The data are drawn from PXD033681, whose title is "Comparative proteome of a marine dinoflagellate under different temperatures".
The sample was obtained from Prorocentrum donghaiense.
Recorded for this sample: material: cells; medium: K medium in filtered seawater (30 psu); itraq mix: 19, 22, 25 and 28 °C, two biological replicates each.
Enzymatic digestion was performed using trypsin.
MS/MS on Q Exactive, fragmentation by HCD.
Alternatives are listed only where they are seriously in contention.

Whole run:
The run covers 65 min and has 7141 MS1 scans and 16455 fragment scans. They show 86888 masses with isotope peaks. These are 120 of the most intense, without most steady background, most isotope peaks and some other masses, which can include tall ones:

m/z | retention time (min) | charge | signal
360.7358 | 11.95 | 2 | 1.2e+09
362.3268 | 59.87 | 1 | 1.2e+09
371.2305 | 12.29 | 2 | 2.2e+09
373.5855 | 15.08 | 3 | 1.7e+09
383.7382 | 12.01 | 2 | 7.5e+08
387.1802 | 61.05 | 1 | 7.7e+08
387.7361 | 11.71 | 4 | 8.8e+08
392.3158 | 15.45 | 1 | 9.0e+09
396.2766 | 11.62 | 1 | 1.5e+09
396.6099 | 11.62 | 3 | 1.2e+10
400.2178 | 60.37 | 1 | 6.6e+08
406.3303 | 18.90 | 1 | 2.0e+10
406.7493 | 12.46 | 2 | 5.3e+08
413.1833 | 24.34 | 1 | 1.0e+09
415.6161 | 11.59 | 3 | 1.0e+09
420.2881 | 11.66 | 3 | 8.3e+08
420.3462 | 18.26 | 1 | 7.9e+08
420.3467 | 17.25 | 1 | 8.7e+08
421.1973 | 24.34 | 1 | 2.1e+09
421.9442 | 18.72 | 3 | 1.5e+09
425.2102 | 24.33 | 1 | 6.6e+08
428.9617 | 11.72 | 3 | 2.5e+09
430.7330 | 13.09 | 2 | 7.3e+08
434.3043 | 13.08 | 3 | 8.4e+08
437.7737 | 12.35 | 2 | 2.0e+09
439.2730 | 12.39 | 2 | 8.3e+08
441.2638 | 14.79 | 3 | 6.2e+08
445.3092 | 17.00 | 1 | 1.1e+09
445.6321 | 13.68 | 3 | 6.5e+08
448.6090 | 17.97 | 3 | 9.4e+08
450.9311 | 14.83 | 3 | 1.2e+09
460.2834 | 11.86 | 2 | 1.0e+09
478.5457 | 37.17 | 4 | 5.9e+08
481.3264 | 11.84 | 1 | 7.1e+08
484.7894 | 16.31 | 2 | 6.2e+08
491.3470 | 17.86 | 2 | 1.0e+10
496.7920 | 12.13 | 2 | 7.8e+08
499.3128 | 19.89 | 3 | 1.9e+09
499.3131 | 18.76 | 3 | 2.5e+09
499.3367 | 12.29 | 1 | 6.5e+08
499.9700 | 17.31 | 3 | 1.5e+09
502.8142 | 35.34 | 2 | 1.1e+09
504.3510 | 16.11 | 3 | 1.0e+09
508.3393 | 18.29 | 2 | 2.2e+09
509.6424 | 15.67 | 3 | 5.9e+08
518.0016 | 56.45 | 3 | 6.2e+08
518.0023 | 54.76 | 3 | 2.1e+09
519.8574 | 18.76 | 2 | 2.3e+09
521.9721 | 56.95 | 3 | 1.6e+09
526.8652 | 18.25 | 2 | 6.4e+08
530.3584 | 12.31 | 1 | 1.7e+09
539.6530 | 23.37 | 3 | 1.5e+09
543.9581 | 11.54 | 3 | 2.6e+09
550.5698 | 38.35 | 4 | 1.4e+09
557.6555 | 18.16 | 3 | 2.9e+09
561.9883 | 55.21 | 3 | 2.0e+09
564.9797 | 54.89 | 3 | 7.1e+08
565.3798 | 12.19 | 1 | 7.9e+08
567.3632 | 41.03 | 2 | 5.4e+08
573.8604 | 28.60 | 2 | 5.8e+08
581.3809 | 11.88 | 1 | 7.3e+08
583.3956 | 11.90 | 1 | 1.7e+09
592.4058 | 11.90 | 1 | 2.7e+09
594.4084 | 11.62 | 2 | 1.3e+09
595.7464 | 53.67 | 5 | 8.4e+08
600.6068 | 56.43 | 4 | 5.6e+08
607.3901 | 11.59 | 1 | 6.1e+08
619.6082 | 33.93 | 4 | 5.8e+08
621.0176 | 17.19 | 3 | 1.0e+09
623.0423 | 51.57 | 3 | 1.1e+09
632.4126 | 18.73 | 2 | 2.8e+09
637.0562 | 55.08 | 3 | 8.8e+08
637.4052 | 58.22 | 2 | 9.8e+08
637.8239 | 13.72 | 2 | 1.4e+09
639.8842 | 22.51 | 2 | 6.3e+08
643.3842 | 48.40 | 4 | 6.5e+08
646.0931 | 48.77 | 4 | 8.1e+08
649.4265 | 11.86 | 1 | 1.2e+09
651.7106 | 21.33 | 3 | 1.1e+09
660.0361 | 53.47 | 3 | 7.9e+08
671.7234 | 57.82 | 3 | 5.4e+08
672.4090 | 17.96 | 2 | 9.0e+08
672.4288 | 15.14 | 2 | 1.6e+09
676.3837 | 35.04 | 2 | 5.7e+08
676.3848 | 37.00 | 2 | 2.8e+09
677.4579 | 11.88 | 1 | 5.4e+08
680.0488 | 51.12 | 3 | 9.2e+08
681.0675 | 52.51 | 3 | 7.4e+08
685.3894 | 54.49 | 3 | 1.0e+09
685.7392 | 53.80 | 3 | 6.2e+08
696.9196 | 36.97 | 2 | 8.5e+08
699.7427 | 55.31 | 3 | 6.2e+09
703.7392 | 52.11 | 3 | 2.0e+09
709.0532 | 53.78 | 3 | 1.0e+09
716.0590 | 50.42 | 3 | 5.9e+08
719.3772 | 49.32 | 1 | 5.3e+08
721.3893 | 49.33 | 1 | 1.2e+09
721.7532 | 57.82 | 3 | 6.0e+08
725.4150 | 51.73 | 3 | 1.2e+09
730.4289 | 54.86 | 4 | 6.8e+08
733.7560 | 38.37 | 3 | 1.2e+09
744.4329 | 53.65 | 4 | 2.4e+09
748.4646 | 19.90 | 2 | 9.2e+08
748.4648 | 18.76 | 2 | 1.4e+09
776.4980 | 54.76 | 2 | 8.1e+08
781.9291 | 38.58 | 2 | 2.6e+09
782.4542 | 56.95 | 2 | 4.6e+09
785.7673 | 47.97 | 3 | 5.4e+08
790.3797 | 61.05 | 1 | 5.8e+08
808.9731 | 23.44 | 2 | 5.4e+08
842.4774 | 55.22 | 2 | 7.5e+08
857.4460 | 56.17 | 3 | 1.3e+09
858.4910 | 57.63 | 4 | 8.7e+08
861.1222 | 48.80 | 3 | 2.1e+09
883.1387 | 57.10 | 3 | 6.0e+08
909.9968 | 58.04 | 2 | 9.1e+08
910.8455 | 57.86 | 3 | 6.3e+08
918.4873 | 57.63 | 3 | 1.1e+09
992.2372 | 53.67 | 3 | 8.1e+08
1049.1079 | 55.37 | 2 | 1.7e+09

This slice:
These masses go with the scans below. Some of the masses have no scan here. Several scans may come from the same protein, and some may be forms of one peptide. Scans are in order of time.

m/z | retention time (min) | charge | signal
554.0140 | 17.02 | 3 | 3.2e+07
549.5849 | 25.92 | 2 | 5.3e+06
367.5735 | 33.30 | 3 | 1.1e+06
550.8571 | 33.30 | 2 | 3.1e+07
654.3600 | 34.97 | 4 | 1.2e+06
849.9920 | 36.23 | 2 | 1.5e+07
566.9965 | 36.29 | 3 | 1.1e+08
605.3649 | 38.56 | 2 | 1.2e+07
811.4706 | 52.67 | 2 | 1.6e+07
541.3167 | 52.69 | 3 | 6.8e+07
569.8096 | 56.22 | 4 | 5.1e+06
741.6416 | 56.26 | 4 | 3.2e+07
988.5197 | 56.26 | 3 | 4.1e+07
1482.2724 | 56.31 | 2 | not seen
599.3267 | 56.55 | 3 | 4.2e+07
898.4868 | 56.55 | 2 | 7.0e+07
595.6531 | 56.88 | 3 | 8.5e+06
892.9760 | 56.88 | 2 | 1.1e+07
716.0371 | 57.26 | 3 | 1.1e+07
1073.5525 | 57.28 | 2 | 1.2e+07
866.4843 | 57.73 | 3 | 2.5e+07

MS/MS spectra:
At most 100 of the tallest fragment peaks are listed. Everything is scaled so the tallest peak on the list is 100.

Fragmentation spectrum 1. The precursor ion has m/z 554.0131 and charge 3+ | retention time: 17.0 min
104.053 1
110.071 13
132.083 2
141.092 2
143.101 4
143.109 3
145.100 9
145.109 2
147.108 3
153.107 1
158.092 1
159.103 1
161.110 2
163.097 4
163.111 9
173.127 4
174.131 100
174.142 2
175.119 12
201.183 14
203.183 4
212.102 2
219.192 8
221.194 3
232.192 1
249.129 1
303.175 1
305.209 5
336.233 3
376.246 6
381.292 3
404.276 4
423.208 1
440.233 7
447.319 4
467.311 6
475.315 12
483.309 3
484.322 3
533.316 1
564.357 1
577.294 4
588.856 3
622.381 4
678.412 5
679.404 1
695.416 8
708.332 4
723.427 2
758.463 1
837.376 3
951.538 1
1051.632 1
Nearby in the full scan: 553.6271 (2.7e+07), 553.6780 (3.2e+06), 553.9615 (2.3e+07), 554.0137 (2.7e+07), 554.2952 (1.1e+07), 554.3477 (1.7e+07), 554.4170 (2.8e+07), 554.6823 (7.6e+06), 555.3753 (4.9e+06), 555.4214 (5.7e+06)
Match: [iTRAQ8plex]-VEK[iTRAQ8plex]PNPVLR
Estimated probability: 0.50
Source protein: magnesium chelatase (PCOR1329_LOCUS8858, A0ABN9QC66, Prorocentrum cordatum), if the peptide is right
Annotated peaks: y1 at 175.12, y4 at 484.32, y6 at 695.42, y7++ at 564.36, b1 at 404.28, b2 at 533.32, b3++ at 483.31, b5++ at 588.86, y1-NH3 at 158.09, b7-NH3++ at 678.41, whole tag at 305.21

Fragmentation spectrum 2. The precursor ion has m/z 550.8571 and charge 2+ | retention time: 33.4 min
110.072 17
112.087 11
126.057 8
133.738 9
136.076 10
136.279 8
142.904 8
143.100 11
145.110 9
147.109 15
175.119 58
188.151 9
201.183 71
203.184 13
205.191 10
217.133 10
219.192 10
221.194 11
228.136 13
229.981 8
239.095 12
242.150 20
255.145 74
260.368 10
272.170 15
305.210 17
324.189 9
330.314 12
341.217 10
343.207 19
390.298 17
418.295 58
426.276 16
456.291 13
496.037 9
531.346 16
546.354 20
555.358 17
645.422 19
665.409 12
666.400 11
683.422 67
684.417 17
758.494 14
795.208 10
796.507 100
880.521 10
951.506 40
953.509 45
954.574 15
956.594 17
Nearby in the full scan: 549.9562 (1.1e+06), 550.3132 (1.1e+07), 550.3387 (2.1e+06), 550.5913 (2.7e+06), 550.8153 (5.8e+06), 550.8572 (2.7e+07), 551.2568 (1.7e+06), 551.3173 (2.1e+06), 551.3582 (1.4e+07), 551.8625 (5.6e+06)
Match: [iTRAQ8plex]-IQVLAPR
Estimated probability: 0.85
Source protein: Membrane insertase YidC/Oxa/ALB C-terminal domain-containing protein (PCOR1329_LOCUS77811, A0ABN9XQ38, Prorocentrum cordatum)
Annotated peaks: y1 at 175.12, y2 at 272.17, y3 at 343.21, y4 at 456.29, y5 at 555.36, y6 at 683.42, b1 at 418.30, b2 at 546.35, b3 at 645.42, y2-NH3 at 255.15, a1 at 390.30, internal-QVL at 341.22, imm(R-NH3) at 112.09, whole tag at 305.21

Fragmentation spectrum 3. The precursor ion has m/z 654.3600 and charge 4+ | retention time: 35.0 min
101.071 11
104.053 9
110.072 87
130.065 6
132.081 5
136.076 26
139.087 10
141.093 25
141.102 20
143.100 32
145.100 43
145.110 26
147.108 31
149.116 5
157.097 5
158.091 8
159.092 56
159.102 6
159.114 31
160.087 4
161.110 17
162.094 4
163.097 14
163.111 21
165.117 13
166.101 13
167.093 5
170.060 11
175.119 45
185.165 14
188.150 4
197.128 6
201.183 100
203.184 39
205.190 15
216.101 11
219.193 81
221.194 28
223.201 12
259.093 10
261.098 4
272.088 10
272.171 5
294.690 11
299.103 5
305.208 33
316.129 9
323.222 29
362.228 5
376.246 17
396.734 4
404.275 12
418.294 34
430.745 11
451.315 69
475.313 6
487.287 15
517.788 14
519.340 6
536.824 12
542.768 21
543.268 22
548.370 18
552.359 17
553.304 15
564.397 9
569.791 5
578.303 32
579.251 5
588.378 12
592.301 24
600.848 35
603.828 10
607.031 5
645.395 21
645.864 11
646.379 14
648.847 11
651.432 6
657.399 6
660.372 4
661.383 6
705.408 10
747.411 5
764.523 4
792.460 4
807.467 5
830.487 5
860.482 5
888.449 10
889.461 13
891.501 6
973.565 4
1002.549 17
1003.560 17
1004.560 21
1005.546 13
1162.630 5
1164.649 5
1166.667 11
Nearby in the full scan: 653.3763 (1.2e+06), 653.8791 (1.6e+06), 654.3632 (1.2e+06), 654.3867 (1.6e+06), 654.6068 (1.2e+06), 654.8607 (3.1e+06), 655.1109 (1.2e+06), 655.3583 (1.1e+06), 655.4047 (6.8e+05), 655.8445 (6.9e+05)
Match: [iTRAQ8plex]-AGRGGGAAARATAAPAFRPLGC[Carbamidomethyl]PR with an M+1 precursor
Estimated probability: 0.50
Source protein: Endonuclease/exonuclease/phosphatase domain-containing protein (PCOR1329_LOCUS27251, A0ABN9S7Q5, Prorocentrum cordatum), if the peptide is right
Annotated peaks: y1 at 175.12, y2 at 272.17, y8 at 1002.55, b1 at 376.25, b9 at 973.57, b9++ at 487.29, b11++ at 600.85, y1-NH3 at 158.09, b22-H2O++ at 1162.63, y8 isotope at 1003.56, y8 2nd isotope at 1004.56

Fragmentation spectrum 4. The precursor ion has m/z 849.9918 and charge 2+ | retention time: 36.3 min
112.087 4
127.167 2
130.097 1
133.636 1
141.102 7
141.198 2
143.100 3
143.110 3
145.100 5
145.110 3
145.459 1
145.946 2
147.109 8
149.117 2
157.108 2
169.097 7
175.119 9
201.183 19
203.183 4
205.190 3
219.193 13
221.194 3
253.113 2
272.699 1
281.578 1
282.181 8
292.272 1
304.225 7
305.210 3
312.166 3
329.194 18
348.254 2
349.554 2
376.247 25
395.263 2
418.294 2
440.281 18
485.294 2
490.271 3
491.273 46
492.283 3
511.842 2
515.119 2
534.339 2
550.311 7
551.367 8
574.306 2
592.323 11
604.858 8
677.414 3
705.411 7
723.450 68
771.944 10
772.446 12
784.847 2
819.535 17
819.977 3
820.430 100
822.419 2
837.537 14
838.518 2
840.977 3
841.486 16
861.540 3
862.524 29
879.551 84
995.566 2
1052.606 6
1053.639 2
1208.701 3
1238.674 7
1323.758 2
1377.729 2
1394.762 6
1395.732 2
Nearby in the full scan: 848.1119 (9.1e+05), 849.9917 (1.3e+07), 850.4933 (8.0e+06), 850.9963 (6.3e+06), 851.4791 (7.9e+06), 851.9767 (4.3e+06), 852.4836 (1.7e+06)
Match: [iTRAQ8plex]-ADTLDPALLRPGR
Estimated probability: 0.99
Source protein: AAA+ ATPase domain-containing protein (PCOR1329_LOCUS32824, A0ABN9SV23, Prorocentrum cordatum)
Annotated peaks: y1 at 175.12, y3 at 329.19, y4 at 485.29, y8 at 879.55, y8++ at 440.28, y11 at 1208.70, y11++ at 604.86, y12 at 1323.76, b1 at 376.25, b2 at 491.27, b3 at 592.32, b4 at 705.41, b5 at 820.43, y1-H2O at 157.11, y3-NH3 at 312.17, y8-NH3 at 862.52, b3-H2O at 574.31, a1 at 348.25, a4 at 677.41, parent-H2O++ at 840.98, parent-NH3++ at 841.49, internal-PA-CO at 141.10, internal-PA at 169.10, internal-PAL at 282.18, internal-PALL at 395.26, internal-PALLR at 551.37, imm(R-NH3) at 112.09, whole tag at 305.21

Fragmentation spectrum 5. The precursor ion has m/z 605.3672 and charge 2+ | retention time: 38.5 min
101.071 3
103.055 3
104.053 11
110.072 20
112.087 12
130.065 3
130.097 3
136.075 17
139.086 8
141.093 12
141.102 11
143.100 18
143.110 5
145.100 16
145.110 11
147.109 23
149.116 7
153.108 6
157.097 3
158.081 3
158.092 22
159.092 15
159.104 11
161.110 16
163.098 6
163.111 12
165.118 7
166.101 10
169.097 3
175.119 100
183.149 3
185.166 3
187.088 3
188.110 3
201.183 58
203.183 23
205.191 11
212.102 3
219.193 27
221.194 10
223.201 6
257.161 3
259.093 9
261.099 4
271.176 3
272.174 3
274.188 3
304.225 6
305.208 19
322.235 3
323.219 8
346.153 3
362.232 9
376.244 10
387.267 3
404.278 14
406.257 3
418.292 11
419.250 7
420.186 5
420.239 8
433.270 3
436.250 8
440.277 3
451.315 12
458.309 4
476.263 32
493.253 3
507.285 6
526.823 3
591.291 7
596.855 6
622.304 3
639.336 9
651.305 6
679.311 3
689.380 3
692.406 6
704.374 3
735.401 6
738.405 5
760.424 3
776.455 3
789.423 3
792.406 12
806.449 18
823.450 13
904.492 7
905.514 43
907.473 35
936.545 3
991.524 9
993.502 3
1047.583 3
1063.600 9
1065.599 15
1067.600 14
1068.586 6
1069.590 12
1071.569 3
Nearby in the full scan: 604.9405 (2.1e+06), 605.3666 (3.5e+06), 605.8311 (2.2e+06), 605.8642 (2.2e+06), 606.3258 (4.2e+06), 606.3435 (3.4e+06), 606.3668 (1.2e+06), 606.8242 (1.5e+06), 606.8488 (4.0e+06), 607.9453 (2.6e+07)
Match: [iTRAQ8plex]-VNSFALVR
Estimated probability: 0.85
Source protein: CobW C-terminal domain-containing protein (PCOR1329_LOCUS43852, A0ABN9TZI7, Prorocentrum cordatum)
Annotated peaks: y1 at 175.12, y2 at 274.19, y3 at 387.27, y4 at 458.31, y6 at 692.41, y7 at 806.45, b1 at 404.28, b5 at 823.45, b6 at 936.55, y1-NH3 at 158.09, y2-NH3 at 257.16, y7-NH3 at 789.42, b4-NH3 at 735.40, parent-NH3++ at 596.86, imm(R-NH3) at 112.09

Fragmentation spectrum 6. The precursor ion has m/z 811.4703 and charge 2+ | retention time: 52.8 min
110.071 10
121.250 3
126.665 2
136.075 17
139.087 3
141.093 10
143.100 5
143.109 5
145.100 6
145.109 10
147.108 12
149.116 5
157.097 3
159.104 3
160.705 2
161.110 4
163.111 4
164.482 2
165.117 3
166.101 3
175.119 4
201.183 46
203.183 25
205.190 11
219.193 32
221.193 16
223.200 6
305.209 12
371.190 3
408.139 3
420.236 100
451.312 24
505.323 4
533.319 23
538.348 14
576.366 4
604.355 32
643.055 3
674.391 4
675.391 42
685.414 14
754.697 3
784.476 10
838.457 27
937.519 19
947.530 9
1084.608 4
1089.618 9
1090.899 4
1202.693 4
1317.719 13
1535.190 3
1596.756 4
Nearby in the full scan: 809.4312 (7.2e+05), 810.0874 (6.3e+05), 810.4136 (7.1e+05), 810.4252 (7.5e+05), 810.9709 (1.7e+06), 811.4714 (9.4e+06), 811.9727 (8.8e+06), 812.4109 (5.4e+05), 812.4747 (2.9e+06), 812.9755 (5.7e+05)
Match: [iTRAQ8plex]-DIAAYVFSK[iTRAQ8plex]
Estimated probability: 0.99
Source protein: Uncharacterized protein (PCOR1329_LOCUS30025, A0ABN9SJ47, Prorocentrum cordatum)
Annotated peaks: y1 at 451.31, y2 at 538.35, y3 at 685.41, y4 at 784.48, y5 at 947.53, y7 at 1089.62, y8 at 1202.69, b1 at 420.24, b2 at 533.32, b3 at 604.36, b4 at 675.39, b5 at 838.46, b6 at 937.52, b7 at 1084.61, a2 at 505.32, a3 at 576.37, imm(Y) at 136.08, whole tag at 305.21

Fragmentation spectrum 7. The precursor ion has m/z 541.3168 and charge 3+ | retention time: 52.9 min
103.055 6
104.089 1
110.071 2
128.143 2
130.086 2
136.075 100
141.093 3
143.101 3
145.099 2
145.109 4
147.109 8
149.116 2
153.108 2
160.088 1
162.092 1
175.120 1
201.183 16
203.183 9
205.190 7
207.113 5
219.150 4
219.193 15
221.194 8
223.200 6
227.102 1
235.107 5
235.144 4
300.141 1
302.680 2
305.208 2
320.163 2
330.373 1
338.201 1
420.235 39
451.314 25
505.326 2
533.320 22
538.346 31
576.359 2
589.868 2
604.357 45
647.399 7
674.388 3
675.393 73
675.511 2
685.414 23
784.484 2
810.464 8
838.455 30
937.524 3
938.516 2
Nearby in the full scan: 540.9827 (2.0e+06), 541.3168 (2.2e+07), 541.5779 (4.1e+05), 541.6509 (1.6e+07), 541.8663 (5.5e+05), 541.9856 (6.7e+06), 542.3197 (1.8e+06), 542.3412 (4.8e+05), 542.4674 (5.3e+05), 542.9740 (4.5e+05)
Same neutral mass as scan 6, in a different charge state and at about the same time. Recurring here: that scan's b3, b4, b5, b6, y1, y2, y3 and y4.
Match: [iTRAQ8plex]-DIAAYVFSK[iTRAQ8plex]
Estimated probability: 0.99
Source protein: Uncharacterized protein (PCOR1329_LOCUS30025, A0ABN9SJ47, Prorocentrum cordatum)
Annotated peaks: y1 at 451.31, y2 at 538.35, y3 at 685.41, y4 at 784.48, b1 at 420.24, b2 at 533.32, b3 at 604.36, b4 at 675.39, b5 at 838.46, b6 at 937.52, a2 at 505.33, a3 at 576.36, a4 at 647.40, a5 at 810.46, internal-AY-CO at 207.11, internal-AY at 235.11, imm(Y) at 136.08, whole tag at 305.21

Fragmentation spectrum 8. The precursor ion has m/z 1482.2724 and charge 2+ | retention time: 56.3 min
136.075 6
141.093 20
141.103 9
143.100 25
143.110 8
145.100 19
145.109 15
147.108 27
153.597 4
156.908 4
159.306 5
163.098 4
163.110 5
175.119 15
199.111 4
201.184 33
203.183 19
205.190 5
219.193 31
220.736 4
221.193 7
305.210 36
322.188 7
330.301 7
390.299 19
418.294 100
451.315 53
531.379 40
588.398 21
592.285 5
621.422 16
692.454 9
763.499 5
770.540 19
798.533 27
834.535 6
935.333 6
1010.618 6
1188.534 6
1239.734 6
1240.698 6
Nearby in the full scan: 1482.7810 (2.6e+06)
Match: [iTRAQ8plex]-ILGPLPDSAAGYC[Carbamidomethyl]SEYMAAAGIK[iTRAQ8plex]
Estimated probability: 0.99
Source protein: FAD/NAD(P)-binding domain-containing protein (PCOR1329_LOCUS173, A0ABN9PA78, Prorocentrum cordatum)
Annotated peaks: y1 at 451.32, y3 at 621.42, y4 at 692.45, y5 at 763.50, y6 at 834.54, b1 at 418.29, b2 at 531.38, b3 at 588.40, b5 at 798.53, b7 at 1010.62, b10 at 1239.73, a1 at 390.30, a5 at 770.54, imm(Y) at 136.08, whole tag at 305.21

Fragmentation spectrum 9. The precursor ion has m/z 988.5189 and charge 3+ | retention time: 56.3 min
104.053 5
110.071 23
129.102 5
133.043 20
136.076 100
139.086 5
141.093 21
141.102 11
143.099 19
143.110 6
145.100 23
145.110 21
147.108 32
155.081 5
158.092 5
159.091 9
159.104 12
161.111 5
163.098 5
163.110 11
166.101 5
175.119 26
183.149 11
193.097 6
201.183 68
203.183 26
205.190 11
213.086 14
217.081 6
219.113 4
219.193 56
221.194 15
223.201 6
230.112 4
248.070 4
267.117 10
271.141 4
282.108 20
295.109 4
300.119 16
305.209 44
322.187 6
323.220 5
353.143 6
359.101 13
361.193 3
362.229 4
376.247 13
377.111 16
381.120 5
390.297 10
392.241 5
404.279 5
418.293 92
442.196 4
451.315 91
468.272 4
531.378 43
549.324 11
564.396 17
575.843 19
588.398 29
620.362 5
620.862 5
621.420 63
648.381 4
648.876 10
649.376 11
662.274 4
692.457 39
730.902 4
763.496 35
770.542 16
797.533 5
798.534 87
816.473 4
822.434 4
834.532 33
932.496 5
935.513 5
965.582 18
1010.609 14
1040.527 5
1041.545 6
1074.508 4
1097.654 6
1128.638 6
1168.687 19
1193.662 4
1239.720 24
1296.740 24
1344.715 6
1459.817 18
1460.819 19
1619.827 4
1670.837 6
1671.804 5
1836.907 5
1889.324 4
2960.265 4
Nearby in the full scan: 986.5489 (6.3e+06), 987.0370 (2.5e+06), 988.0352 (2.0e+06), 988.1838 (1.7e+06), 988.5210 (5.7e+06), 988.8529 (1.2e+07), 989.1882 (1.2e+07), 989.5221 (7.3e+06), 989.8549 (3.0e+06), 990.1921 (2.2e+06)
Same neutral mass as scan 8, at another charge and at about the same time. The peaks in common include that scan's b5, b7, b10, y1, y3, y4, y5 and y6.
Match: [iTRAQ8plex]-ILGPLPDSAAGYC[Carbamidomethyl]SEYMAAAGIK[iTRAQ8plex]
Estimated probability: 0.99
Source protein: FAD/NAD(P)-binding domain-containing protein (PCOR1329_LOCUS173, A0ABN9PA78, Prorocentrum cordatum)
Annotated peaks: y1 at 451.32, y2 at 564.40, y3 at 621.42, y4 at 692.46, y5 at 763.50, y6 at 834.53, y7 at 965.58, y8 at 1128.64, y10 at 1344.72, b1 at 418.29, b2 at 531.38, b3 at 588.40, b5 at 798.53, b7 at 1010.61, b8 at 1097.65, b9 at 1168.69, b10 at 1239.72, b11 at 1296.74, b12 at 1459.82, b13 at 1619.83, y18-H2O++ at 1074.51, a1 at 390.30, a5 at 770.54, internal-GP at 155.08, internal-PD at 213.09, internal-SE at 217.08, internal-SAA at 230.11, internal-C[Carbamidomethyl]S at 248.07, internal-YM-CO at 267.12, internal-AAAG at 271.14, internal-PDS-H2O at 282.11, internal-YM at 295.11, internal-PDS at 300.12, internal-C[Carbamidomethyl]SE-H2O at 359.10, internal-C[Carbamidomethyl]SE at 377.11, internal-GYC[Carbamidomethyl] at 381.12, imm(M) at 104.05, imm(C(cam)) at 133.04, imm(Y) at 136.08, whole tag at 305.21, b12 isotope at 1460.82

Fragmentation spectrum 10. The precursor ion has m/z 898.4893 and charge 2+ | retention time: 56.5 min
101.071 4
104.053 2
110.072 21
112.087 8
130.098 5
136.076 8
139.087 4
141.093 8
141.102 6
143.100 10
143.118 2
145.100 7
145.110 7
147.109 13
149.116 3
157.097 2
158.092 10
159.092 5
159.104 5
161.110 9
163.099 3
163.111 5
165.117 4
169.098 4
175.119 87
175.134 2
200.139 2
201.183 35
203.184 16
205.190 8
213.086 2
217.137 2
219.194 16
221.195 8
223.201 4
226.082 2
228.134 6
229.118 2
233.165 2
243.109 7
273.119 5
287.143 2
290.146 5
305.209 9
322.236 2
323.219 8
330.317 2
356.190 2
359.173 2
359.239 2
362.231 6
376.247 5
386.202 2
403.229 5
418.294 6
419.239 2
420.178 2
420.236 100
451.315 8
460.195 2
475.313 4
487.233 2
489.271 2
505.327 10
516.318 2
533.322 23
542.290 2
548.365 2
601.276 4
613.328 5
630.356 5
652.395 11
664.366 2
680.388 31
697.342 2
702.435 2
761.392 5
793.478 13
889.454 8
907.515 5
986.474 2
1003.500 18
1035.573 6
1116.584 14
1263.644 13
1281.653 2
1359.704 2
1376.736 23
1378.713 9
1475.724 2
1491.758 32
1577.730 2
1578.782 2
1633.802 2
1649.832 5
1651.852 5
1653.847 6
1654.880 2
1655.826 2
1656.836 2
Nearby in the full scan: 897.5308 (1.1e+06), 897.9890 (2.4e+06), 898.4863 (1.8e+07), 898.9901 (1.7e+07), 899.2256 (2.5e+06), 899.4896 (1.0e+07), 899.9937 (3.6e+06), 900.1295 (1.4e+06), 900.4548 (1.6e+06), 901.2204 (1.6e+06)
Match: [iTRAQ8plex]-DLFINQMNLLDR
Estimated probability: 0.99
Source protein: magnesium chelatase (PCOR1329_LOCUS8858, A0ABN9QC66, Prorocentrum cordatum)
Annotated peaks: y1 at 175.12, y2 at 290.15, y3 at 403.23, y4 at 516.32, y5 at 630.36, y6 at 761.39, y7 at 889.45, y8 at 1003.50, y9 at 1116.58, y10 at 1263.64, y11 at 1376.74, b1 at 420.24, b2 at 533.32, b3 at 680.39, b4 at 793.48, b5 at 907.52, b6 at 1035.57, y1-NH3 at 158.09, y2-NH3 at 273.12, y3-NH3 at 386.20, y5-NH3 at 613.33, y8-NH3 at 986.47, y11-NH3 at 1359.70, a2 at 505.33, a3 at 652.40, internal-IN-CO at 200.14, internal-IN at 228.13, internal-LD at 229.12, internal-NQ at 243.11, internal-INQ at 356.19, internal-MNL at 359.17, internal-INQM at 487.23, imm(Q) at 101.07, imm(M) at 104.05, imm(R-NH3) at 112.09

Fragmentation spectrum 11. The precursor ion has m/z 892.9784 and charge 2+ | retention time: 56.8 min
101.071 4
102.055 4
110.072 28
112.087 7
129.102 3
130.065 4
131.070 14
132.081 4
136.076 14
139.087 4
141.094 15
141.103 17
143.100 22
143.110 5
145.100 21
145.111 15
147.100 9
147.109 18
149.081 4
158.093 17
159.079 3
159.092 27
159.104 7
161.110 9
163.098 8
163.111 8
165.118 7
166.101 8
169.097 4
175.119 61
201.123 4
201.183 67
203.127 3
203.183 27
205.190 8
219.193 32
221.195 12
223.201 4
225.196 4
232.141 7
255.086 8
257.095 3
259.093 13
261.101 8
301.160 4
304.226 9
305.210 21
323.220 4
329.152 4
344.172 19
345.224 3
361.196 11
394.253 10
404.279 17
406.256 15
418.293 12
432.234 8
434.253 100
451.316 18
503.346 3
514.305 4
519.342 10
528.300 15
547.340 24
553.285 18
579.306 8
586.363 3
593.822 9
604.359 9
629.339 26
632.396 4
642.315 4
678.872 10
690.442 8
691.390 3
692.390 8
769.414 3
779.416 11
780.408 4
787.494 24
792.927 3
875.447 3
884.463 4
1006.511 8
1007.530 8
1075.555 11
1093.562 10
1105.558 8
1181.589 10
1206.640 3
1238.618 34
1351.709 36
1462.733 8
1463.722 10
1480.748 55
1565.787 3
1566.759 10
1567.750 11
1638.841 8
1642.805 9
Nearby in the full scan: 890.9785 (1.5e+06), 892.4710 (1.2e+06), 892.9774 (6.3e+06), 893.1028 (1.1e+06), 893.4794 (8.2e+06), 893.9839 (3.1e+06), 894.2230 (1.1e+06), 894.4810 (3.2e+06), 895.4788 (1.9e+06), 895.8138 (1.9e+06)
Match: [iTRAQ8plex]-ELGSSDLSLFAWR
Estimated probability: 0.99
Source protein: 25S rRNA (uridine-N(3))-methyltransferase BMT5-like domain-containing protein (PCOR1329_LOCUS56815, A0ABN9VDF7, Prorocentrum cordatum)
Annotated peaks: y1 at 175.12, y2 at 361.20, y3 at 432.23, y4 at 579.31, y5 at 692.39, y6 at 779.42, y8 at 1007.53, y10 at 1181.59, y11 at 1238.62, y12 at 1351.71, b1 at 434.25, b2 at 547.34, b3 at 604.36, b4 at 691.39, b8 at 1093.56, b9 at 1206.64, y1-NH3 at 158.09, y2-NH3 at 344.17, b6-H2O at 875.45, b8-H2O at 1075.56, a1 at 406.26, a2 at 519.34, parent-NH3++ at 884.46, imm(E) at 102.06, imm(R-NH3) at 112.09, imm(W) at 159.09, whole tag at 305.21

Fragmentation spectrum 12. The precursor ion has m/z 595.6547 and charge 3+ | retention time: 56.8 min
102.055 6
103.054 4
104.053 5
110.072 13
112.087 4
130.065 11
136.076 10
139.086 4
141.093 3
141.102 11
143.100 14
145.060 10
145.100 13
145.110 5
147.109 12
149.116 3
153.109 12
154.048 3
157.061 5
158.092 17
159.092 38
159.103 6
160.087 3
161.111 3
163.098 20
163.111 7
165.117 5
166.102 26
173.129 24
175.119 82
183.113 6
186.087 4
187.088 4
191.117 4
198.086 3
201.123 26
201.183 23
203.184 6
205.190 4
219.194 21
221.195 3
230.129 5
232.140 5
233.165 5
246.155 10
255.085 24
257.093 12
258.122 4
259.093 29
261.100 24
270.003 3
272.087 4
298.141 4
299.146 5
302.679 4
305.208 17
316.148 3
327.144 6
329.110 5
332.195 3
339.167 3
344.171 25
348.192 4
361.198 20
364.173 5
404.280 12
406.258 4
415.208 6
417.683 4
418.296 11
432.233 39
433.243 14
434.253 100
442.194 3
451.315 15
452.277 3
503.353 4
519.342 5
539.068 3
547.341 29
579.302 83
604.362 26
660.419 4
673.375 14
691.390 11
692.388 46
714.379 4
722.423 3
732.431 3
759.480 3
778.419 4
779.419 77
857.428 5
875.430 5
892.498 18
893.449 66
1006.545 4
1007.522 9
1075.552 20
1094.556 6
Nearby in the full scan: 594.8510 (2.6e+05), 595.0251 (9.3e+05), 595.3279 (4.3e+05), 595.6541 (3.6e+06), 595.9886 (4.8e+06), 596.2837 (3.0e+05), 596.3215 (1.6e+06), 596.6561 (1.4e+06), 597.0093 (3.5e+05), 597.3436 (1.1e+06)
The same neutral mass as scan 11, at another charge and at about the same time. The peaks in common include that scan's b4, y1, y2, y3, y4, y5, y6 and y8.
Match: [iTRAQ8plex]-ELGSSDLSLFAWR
Estimated probability: 0.99
Source protein: 25S rRNA (uridine-N(3))-methyltransferase BMT5-like domain-containing protein (PCOR1329_LOCUS56815, A0ABN9VDF7, Prorocentrum cordatum)
Annotated peaks: y1 at 175.12, y2 at 361.20, y3 at 432.23, y4 at 579.30, y5 at 692.39, y6 at 779.42, y7 at 892.50, y8 at 1007.52, y9 at 1094.56, b1 at 434.25, b2 at 547.34, b3 at 604.36, b4 at 691.39, b5 at 778.42, b6 at 893.45, b7 at 1006.55, y1-NH3 at 158.09, y2-NH3 at 344.17, y3-NH3 at 415.21, b4-H2O at 673.38, b6-H2O at 875.43, b8-H2O at 1075.55, a1 at 406.26, a2 at 519.34, internal-GS at 145.06, internal-LS-CO at 173.13, internal-LS-H2O at 183.11, internal-LS at 201.12, internal-AW-CO at 230.13, internal-AW at 258.12, internal-SDL-H2O at 298.14, internal-SDL at 316.15, internal-LFA at 332.20, internal-SLF at 348.19, imm(E) at 102.06, imm(R-NH3) at 112.09, imm(W) at 159.09

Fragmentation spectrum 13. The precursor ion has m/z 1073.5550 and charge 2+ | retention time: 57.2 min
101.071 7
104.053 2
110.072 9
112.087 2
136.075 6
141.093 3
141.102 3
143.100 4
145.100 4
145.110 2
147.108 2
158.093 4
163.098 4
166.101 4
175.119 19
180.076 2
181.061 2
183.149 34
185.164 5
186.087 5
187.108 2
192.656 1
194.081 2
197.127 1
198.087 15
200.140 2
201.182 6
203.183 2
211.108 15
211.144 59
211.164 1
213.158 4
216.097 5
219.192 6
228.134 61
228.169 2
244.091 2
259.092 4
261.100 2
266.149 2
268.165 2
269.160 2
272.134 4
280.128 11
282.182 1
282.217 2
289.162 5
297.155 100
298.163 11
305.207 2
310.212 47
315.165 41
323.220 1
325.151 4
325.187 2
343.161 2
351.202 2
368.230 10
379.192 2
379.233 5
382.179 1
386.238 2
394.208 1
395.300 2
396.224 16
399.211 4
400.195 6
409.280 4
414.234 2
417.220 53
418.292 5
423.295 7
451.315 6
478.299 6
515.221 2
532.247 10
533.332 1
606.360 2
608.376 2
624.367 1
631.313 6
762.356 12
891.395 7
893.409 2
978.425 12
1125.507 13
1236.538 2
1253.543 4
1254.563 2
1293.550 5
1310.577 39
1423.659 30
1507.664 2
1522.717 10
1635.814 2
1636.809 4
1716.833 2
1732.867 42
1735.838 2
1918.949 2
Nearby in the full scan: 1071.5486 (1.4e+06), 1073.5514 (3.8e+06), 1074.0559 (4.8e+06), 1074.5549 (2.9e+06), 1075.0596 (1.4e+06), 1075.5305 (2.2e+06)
Match: VQSVPLVIGQFSEMVDQNR
Estimated probability: 0.99
Source protein: AAA+ ATPase domain-containing protein (PCOR1329_LOCUS32824, A0ABN9SV23, Prorocentrum cordatum)
Annotated peaks: y1 at 175.12, y2 at 289.16, y3 at 417.22, y4 at 532.25, y5 at 631.31, y6 at 762.36, y7 at 891.40, y8 at 978.43, y9 at 1125.51, y10 at 1253.54, y11 at 1310.58, y12 at 1423.66, y13 at 1522.72, y14 at 1635.81, y15 at 1732.87, y17 at 1918.95, b2 at 228.13, b3 at 315.17, b4 at 414.23, b6 at 624.37, y1-NH3 at 158.09, y2-NH3 at 272.13, y3-H2O at 399.21, y3-NH3 at 400.20, y4-NH3 at 515.22, y10-NH3 at 1236.54, y11-NH3 at 1293.55, b2-NH3 at 211.11, b3-H2O at 297.16, b4-H2O at 396.22, b6-H2O at 606.36, a2 at 200.14, a4 at 386.24, internal-PL-CO at 183.15, internal-LV-CO at 185.16, internal-GQ at 186.09, internal-SV at 187.11, internal-VP at 197.13, internal-QS-H2O at 198.09, internal-PL at 211.14, internal-LV at 213.16, internal-QS at 216.10, internal-DQ at 244.09, internal-VPL at 310.21, internal-VDQ at 343.16, internal-VPLV at 409.28, internal-PLVI at 423.30, internal-PLVIGQ at 608.38, imm(Q) at 101.07, imm(M) at 104.05, imm(R-NH3) at 112.09, y14 isotope at 1636.81

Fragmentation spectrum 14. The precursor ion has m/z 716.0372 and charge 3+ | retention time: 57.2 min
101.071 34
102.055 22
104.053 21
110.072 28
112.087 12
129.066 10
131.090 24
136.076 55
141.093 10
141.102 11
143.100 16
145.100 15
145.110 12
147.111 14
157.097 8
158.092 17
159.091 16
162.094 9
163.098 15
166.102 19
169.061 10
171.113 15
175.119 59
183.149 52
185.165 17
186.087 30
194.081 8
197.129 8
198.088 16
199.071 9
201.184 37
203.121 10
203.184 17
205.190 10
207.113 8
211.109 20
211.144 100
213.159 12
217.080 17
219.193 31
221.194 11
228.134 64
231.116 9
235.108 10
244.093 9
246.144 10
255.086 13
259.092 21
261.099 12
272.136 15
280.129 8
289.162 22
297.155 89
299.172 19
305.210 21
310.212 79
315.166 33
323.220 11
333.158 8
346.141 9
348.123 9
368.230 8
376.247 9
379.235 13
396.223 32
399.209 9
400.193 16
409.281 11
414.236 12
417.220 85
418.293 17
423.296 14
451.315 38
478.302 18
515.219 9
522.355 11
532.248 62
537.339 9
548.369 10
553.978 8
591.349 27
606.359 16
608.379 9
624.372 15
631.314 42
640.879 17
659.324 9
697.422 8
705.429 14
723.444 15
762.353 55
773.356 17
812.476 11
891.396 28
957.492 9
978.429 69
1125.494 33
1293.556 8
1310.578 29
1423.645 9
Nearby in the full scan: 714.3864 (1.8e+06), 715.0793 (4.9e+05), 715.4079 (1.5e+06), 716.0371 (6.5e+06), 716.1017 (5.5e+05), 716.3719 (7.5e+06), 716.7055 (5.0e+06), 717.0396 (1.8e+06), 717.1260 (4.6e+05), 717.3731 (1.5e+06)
The same neutral mass as scan 13, in a different charge state and at about the same time. The peaks in common include scan 13's y3, y4, y5, y6, y7, y8, y9 and y11.
Match: VQSVPLVIGQFSEMVDQNR
Estimated probability: 0.99
Source protein: AAA+ ATPase domain-containing protein (PCOR1329_LOCUS32824, A0ABN9SV23, Prorocentrum cordatum)
Annotated peaks: y1 at 175.12, y2 at 289.16, y3 at 417.22, y4 at 532.25, y5 at 631.31, y6 at 762.35, y7 at 891.40, y8 at 978.43, y9 at 1125.49, y11 at 1310.58, b2 at 228.13, b3 at 315.17, b4 at 414.24, b6 at 624.37, b7 at 723.44, y1-NH3 at 158.09, y2-NH3 at 272.14, y3-H2O at 399.21, y3-NH3 at 400.19, y4-NH3 at 515.22, y11-NH3 at 1293.56, b2-NH3 at 211.11, b3-H2O at 297.16, b4-H2O at 396.22, b6-H2O at 606.36, b7-H2O at 705.43, internal-IG at 171.11, internal-PL-CO at 183.15, internal-LV-CO at 185.17, internal-GQ at 186.09, internal-VP at 197.13, internal-SE-H2O at 199.07, internal-MV-CO at 203.12, internal-FS-CO at 207.11, internal-PL at 211.14, internal-LV at 213.16, internal-SE at 217.08, internal-MV at 231.12, internal-FS at 235.11, internal-DQ at 244.09, internal-IGQ at 299.17, internal-VPL at 310.21, internal-GQF at 333.16, internal-MVD at 346.14, internal-SEM at 348.12, internal-VPLV at 409.28, internal-PLVI at 423.30, internal-PLVIGQ at 608.38, imm(Q) at 101.07, imm(E) at 102.06, imm(M) at 104.05, imm(R-NH3) at 112.09

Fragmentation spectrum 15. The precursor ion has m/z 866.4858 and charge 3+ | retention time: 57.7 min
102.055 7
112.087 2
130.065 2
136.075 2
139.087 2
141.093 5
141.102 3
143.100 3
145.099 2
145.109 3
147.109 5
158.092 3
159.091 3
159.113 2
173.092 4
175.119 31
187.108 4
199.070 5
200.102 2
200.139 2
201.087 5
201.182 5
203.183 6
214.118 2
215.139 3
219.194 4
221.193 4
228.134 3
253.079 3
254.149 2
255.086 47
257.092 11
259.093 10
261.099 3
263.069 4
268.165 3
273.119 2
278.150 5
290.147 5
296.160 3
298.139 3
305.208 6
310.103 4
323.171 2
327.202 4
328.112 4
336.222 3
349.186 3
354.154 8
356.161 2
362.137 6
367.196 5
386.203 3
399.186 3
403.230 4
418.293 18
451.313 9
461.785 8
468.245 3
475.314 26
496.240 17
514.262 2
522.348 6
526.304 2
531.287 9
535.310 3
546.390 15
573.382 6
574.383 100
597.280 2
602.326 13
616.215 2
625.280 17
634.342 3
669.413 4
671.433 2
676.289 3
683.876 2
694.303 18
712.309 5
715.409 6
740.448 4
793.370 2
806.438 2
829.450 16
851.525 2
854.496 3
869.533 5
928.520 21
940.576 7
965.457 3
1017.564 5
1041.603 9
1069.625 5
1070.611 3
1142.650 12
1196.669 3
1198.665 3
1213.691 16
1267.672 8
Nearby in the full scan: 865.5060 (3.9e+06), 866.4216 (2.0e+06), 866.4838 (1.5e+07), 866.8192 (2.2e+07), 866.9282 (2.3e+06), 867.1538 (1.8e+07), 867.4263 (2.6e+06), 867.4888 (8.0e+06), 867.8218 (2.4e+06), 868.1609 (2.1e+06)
Match: [iTRAQ8plex]-IGVPPTAEESVATLVNIAQLDR
Estimated probability: 0.99
Source protein: magnesium chelatase (PCOR1329_LOCUS8858, A0ABN9QC66, Prorocentrum cordatum)
Annotated peaks: y1 at 175.12, y2 at 290.15, y3 at 403.23, y4 at 531.29, y5 at 602.33, y6 at 715.41, y7 at 829.45, y8 at 928.52, y9 at 1041.60, y10 at 1142.65, y11 at 1213.69, b1 at 418.29, b2 at 475.31, b3 at 574.38, b4 at 671.43, b6 at 869.53, b7 at 940.58, b8 at 1069.63, b9 at 1198.67, y1-NH3 at 158.09, y2-NH3 at 273.12, y3-NH3 at 386.20, y4-NH3 at 514.26, y11-NH3 at 1196.67, b6-H2O at 851.53, b10-H2O at 1267.67, a3 at 546.39, internal-SV-CO at 159.11, internal-TA at 173.09, internal-SV at 187.11, internal-AQ at 200.10, internal-NI-CO at 200.14, internal-AE at 201.09, internal-VN at 214.12, internal-TL at 215.14, internal-NI at 228.13, internal-GVP at 254.15, internal-EE at 259.09, internal-PPT-H2O at 278.15, internal-PPT at 296.16, internal-LVN at 327.20, internal-PPTA at 367.20, internal-PTAE at 399.19, internal-PPTAE at 496.24, internal-PPTAEE at 625.28, imm(E) at 102.06, imm(R-NH3) at 112.09

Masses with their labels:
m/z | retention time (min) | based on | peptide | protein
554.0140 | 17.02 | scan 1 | [iTRAQ8plex]-VEK[iTRAQ8plex]PNPVLR (uncertain) | magnesium chelatase (A0ABN9QC66), if the peptide is right
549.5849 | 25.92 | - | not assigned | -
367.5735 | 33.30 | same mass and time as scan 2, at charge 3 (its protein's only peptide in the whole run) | [iTRAQ8plex]-IQVLAPR | Membrane insertase YidC/Oxa/ALB C-terminal domain-containing protein (A0ABN9XQ38) (rests on one peptide)
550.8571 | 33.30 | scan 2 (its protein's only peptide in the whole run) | [iTRAQ8plex]-IQVLAPR | Membrane insertase YidC/Oxa/ALB C-terminal domain-containing protein (A0ABN9XQ38) (rests on one peptide)
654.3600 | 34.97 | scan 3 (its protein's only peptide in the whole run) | [iTRAQ8plex]-AGRGGGAAARATAAPAFRPLGC[Carbamidomethyl]PR with an M+1 precursor (only a guess) | Endonuclease/exonuclease/phosphatase domain-containing protein (A0ABN9S7Q5), if the peptide is right (rests on one peptide)
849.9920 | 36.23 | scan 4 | [iTRAQ8plex]-ADTLDPALLRPGR | AAA+ ATPase domain-containing protein (A0ABN9SV23)
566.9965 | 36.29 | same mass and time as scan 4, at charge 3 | [iTRAQ8plex]-ADTLDPALLRPGR | AAA+ ATPase domain-containing protein (A0ABN9SV23)
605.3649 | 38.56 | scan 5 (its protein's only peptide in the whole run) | [iTRAQ8plex]-VNSFALVR | CobW C-terminal domain-containing protein (A0ABN9TZI7) (rests on one peptide)
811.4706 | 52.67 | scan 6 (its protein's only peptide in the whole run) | [iTRAQ8plex]-DIAAYVFSK[iTRAQ8plex] | Uncharacterized protein (A0ABN9SJ47) (rests on one peptide)
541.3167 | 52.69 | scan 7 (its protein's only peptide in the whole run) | [iTRAQ8plex]-DIAAYVFSK[iTRAQ8plex] | Uncharacterized protein (A0ABN9SJ47) (rests on one peptide)
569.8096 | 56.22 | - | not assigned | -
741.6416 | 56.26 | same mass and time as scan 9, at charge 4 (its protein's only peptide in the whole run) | [iTRAQ8plex]-ILGPLPDSAAGYC[Carbamidomethyl]SEYMAAAGIK[iTRAQ8plex] | FAD/NAD(P)-binding domain-containing protein (A0ABN9PA78) (rests on one peptide)
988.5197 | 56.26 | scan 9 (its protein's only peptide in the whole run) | [iTRAQ8plex]-ILGPLPDSAAGYC[Carbamidomethyl]SEYMAAAGIK[iTRAQ8plex] | FAD/NAD(P)-binding domain-containing protein (A0ABN9PA78) (rests on one peptide)
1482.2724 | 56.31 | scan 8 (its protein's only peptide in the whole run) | [iTRAQ8plex]-ILGPLPDSAAGYC[Carbamidomethyl]SEYMAAAGIK[iTRAQ8plex] | FAD/NAD(P)-binding domain-containing protein (A0ABN9PA78) (rests on one peptide)
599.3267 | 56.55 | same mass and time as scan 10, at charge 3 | [iTRAQ8plex]-DLFINQMNLLDR | magnesium chelatase (A0ABN9QC66)
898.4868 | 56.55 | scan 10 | [iTRAQ8plex]-DLFINQMNLLDR | magnesium chelatase (A0ABN9QC66)
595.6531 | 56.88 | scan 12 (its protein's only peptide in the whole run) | [iTRAQ8plex]-ELGSSDLSLFAWR | 25S rRNA (uridine-N(3))-methyltransferase BMT5-like domain-containing protein (A0ABN9VDF7) (rests on one peptide)
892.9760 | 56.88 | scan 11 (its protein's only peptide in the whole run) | [iTRAQ8plex]-ELGSSDLSLFAWR | 25S rRNA (uridine-N(3))-methyltransferase BMT5-like domain-containing protein (A0ABN9VDF7) (rests on one peptide)
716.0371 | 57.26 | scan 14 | VQSVPLVIGQFSEMVDQNR | AAA+ ATPase domain-containing protein (A0ABN9SV23)
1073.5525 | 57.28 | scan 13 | VQSVPLVIGQFSEMVDQNR | AAA+ ATPase domain-containing protein (A0ABN9SV23)
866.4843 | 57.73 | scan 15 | [iTRAQ8plex]-IGVPPTAEESVATLVNIAQLDR | magnesium chelatase (A0ABN9QC66)

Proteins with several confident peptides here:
- Scans 4, 13 and 14: 2 peptides of AAA+ ATPase domain-containing protein (PCOR1329_LOCUS32824, A0ABN9SV23, Prorocentrum cordatum). These scans cover residues 60-78 and 292-304 of its 969 residues.
- Scans 10 and 15: 2 peptides of magnesium chelatase (PCOR1329_LOCUS8858, A0ABN9QC66, Prorocentrum cordatum). These scans cover residues 888-909 and 1166-1177 of its 1447 residues. Scan 1 may belong here too.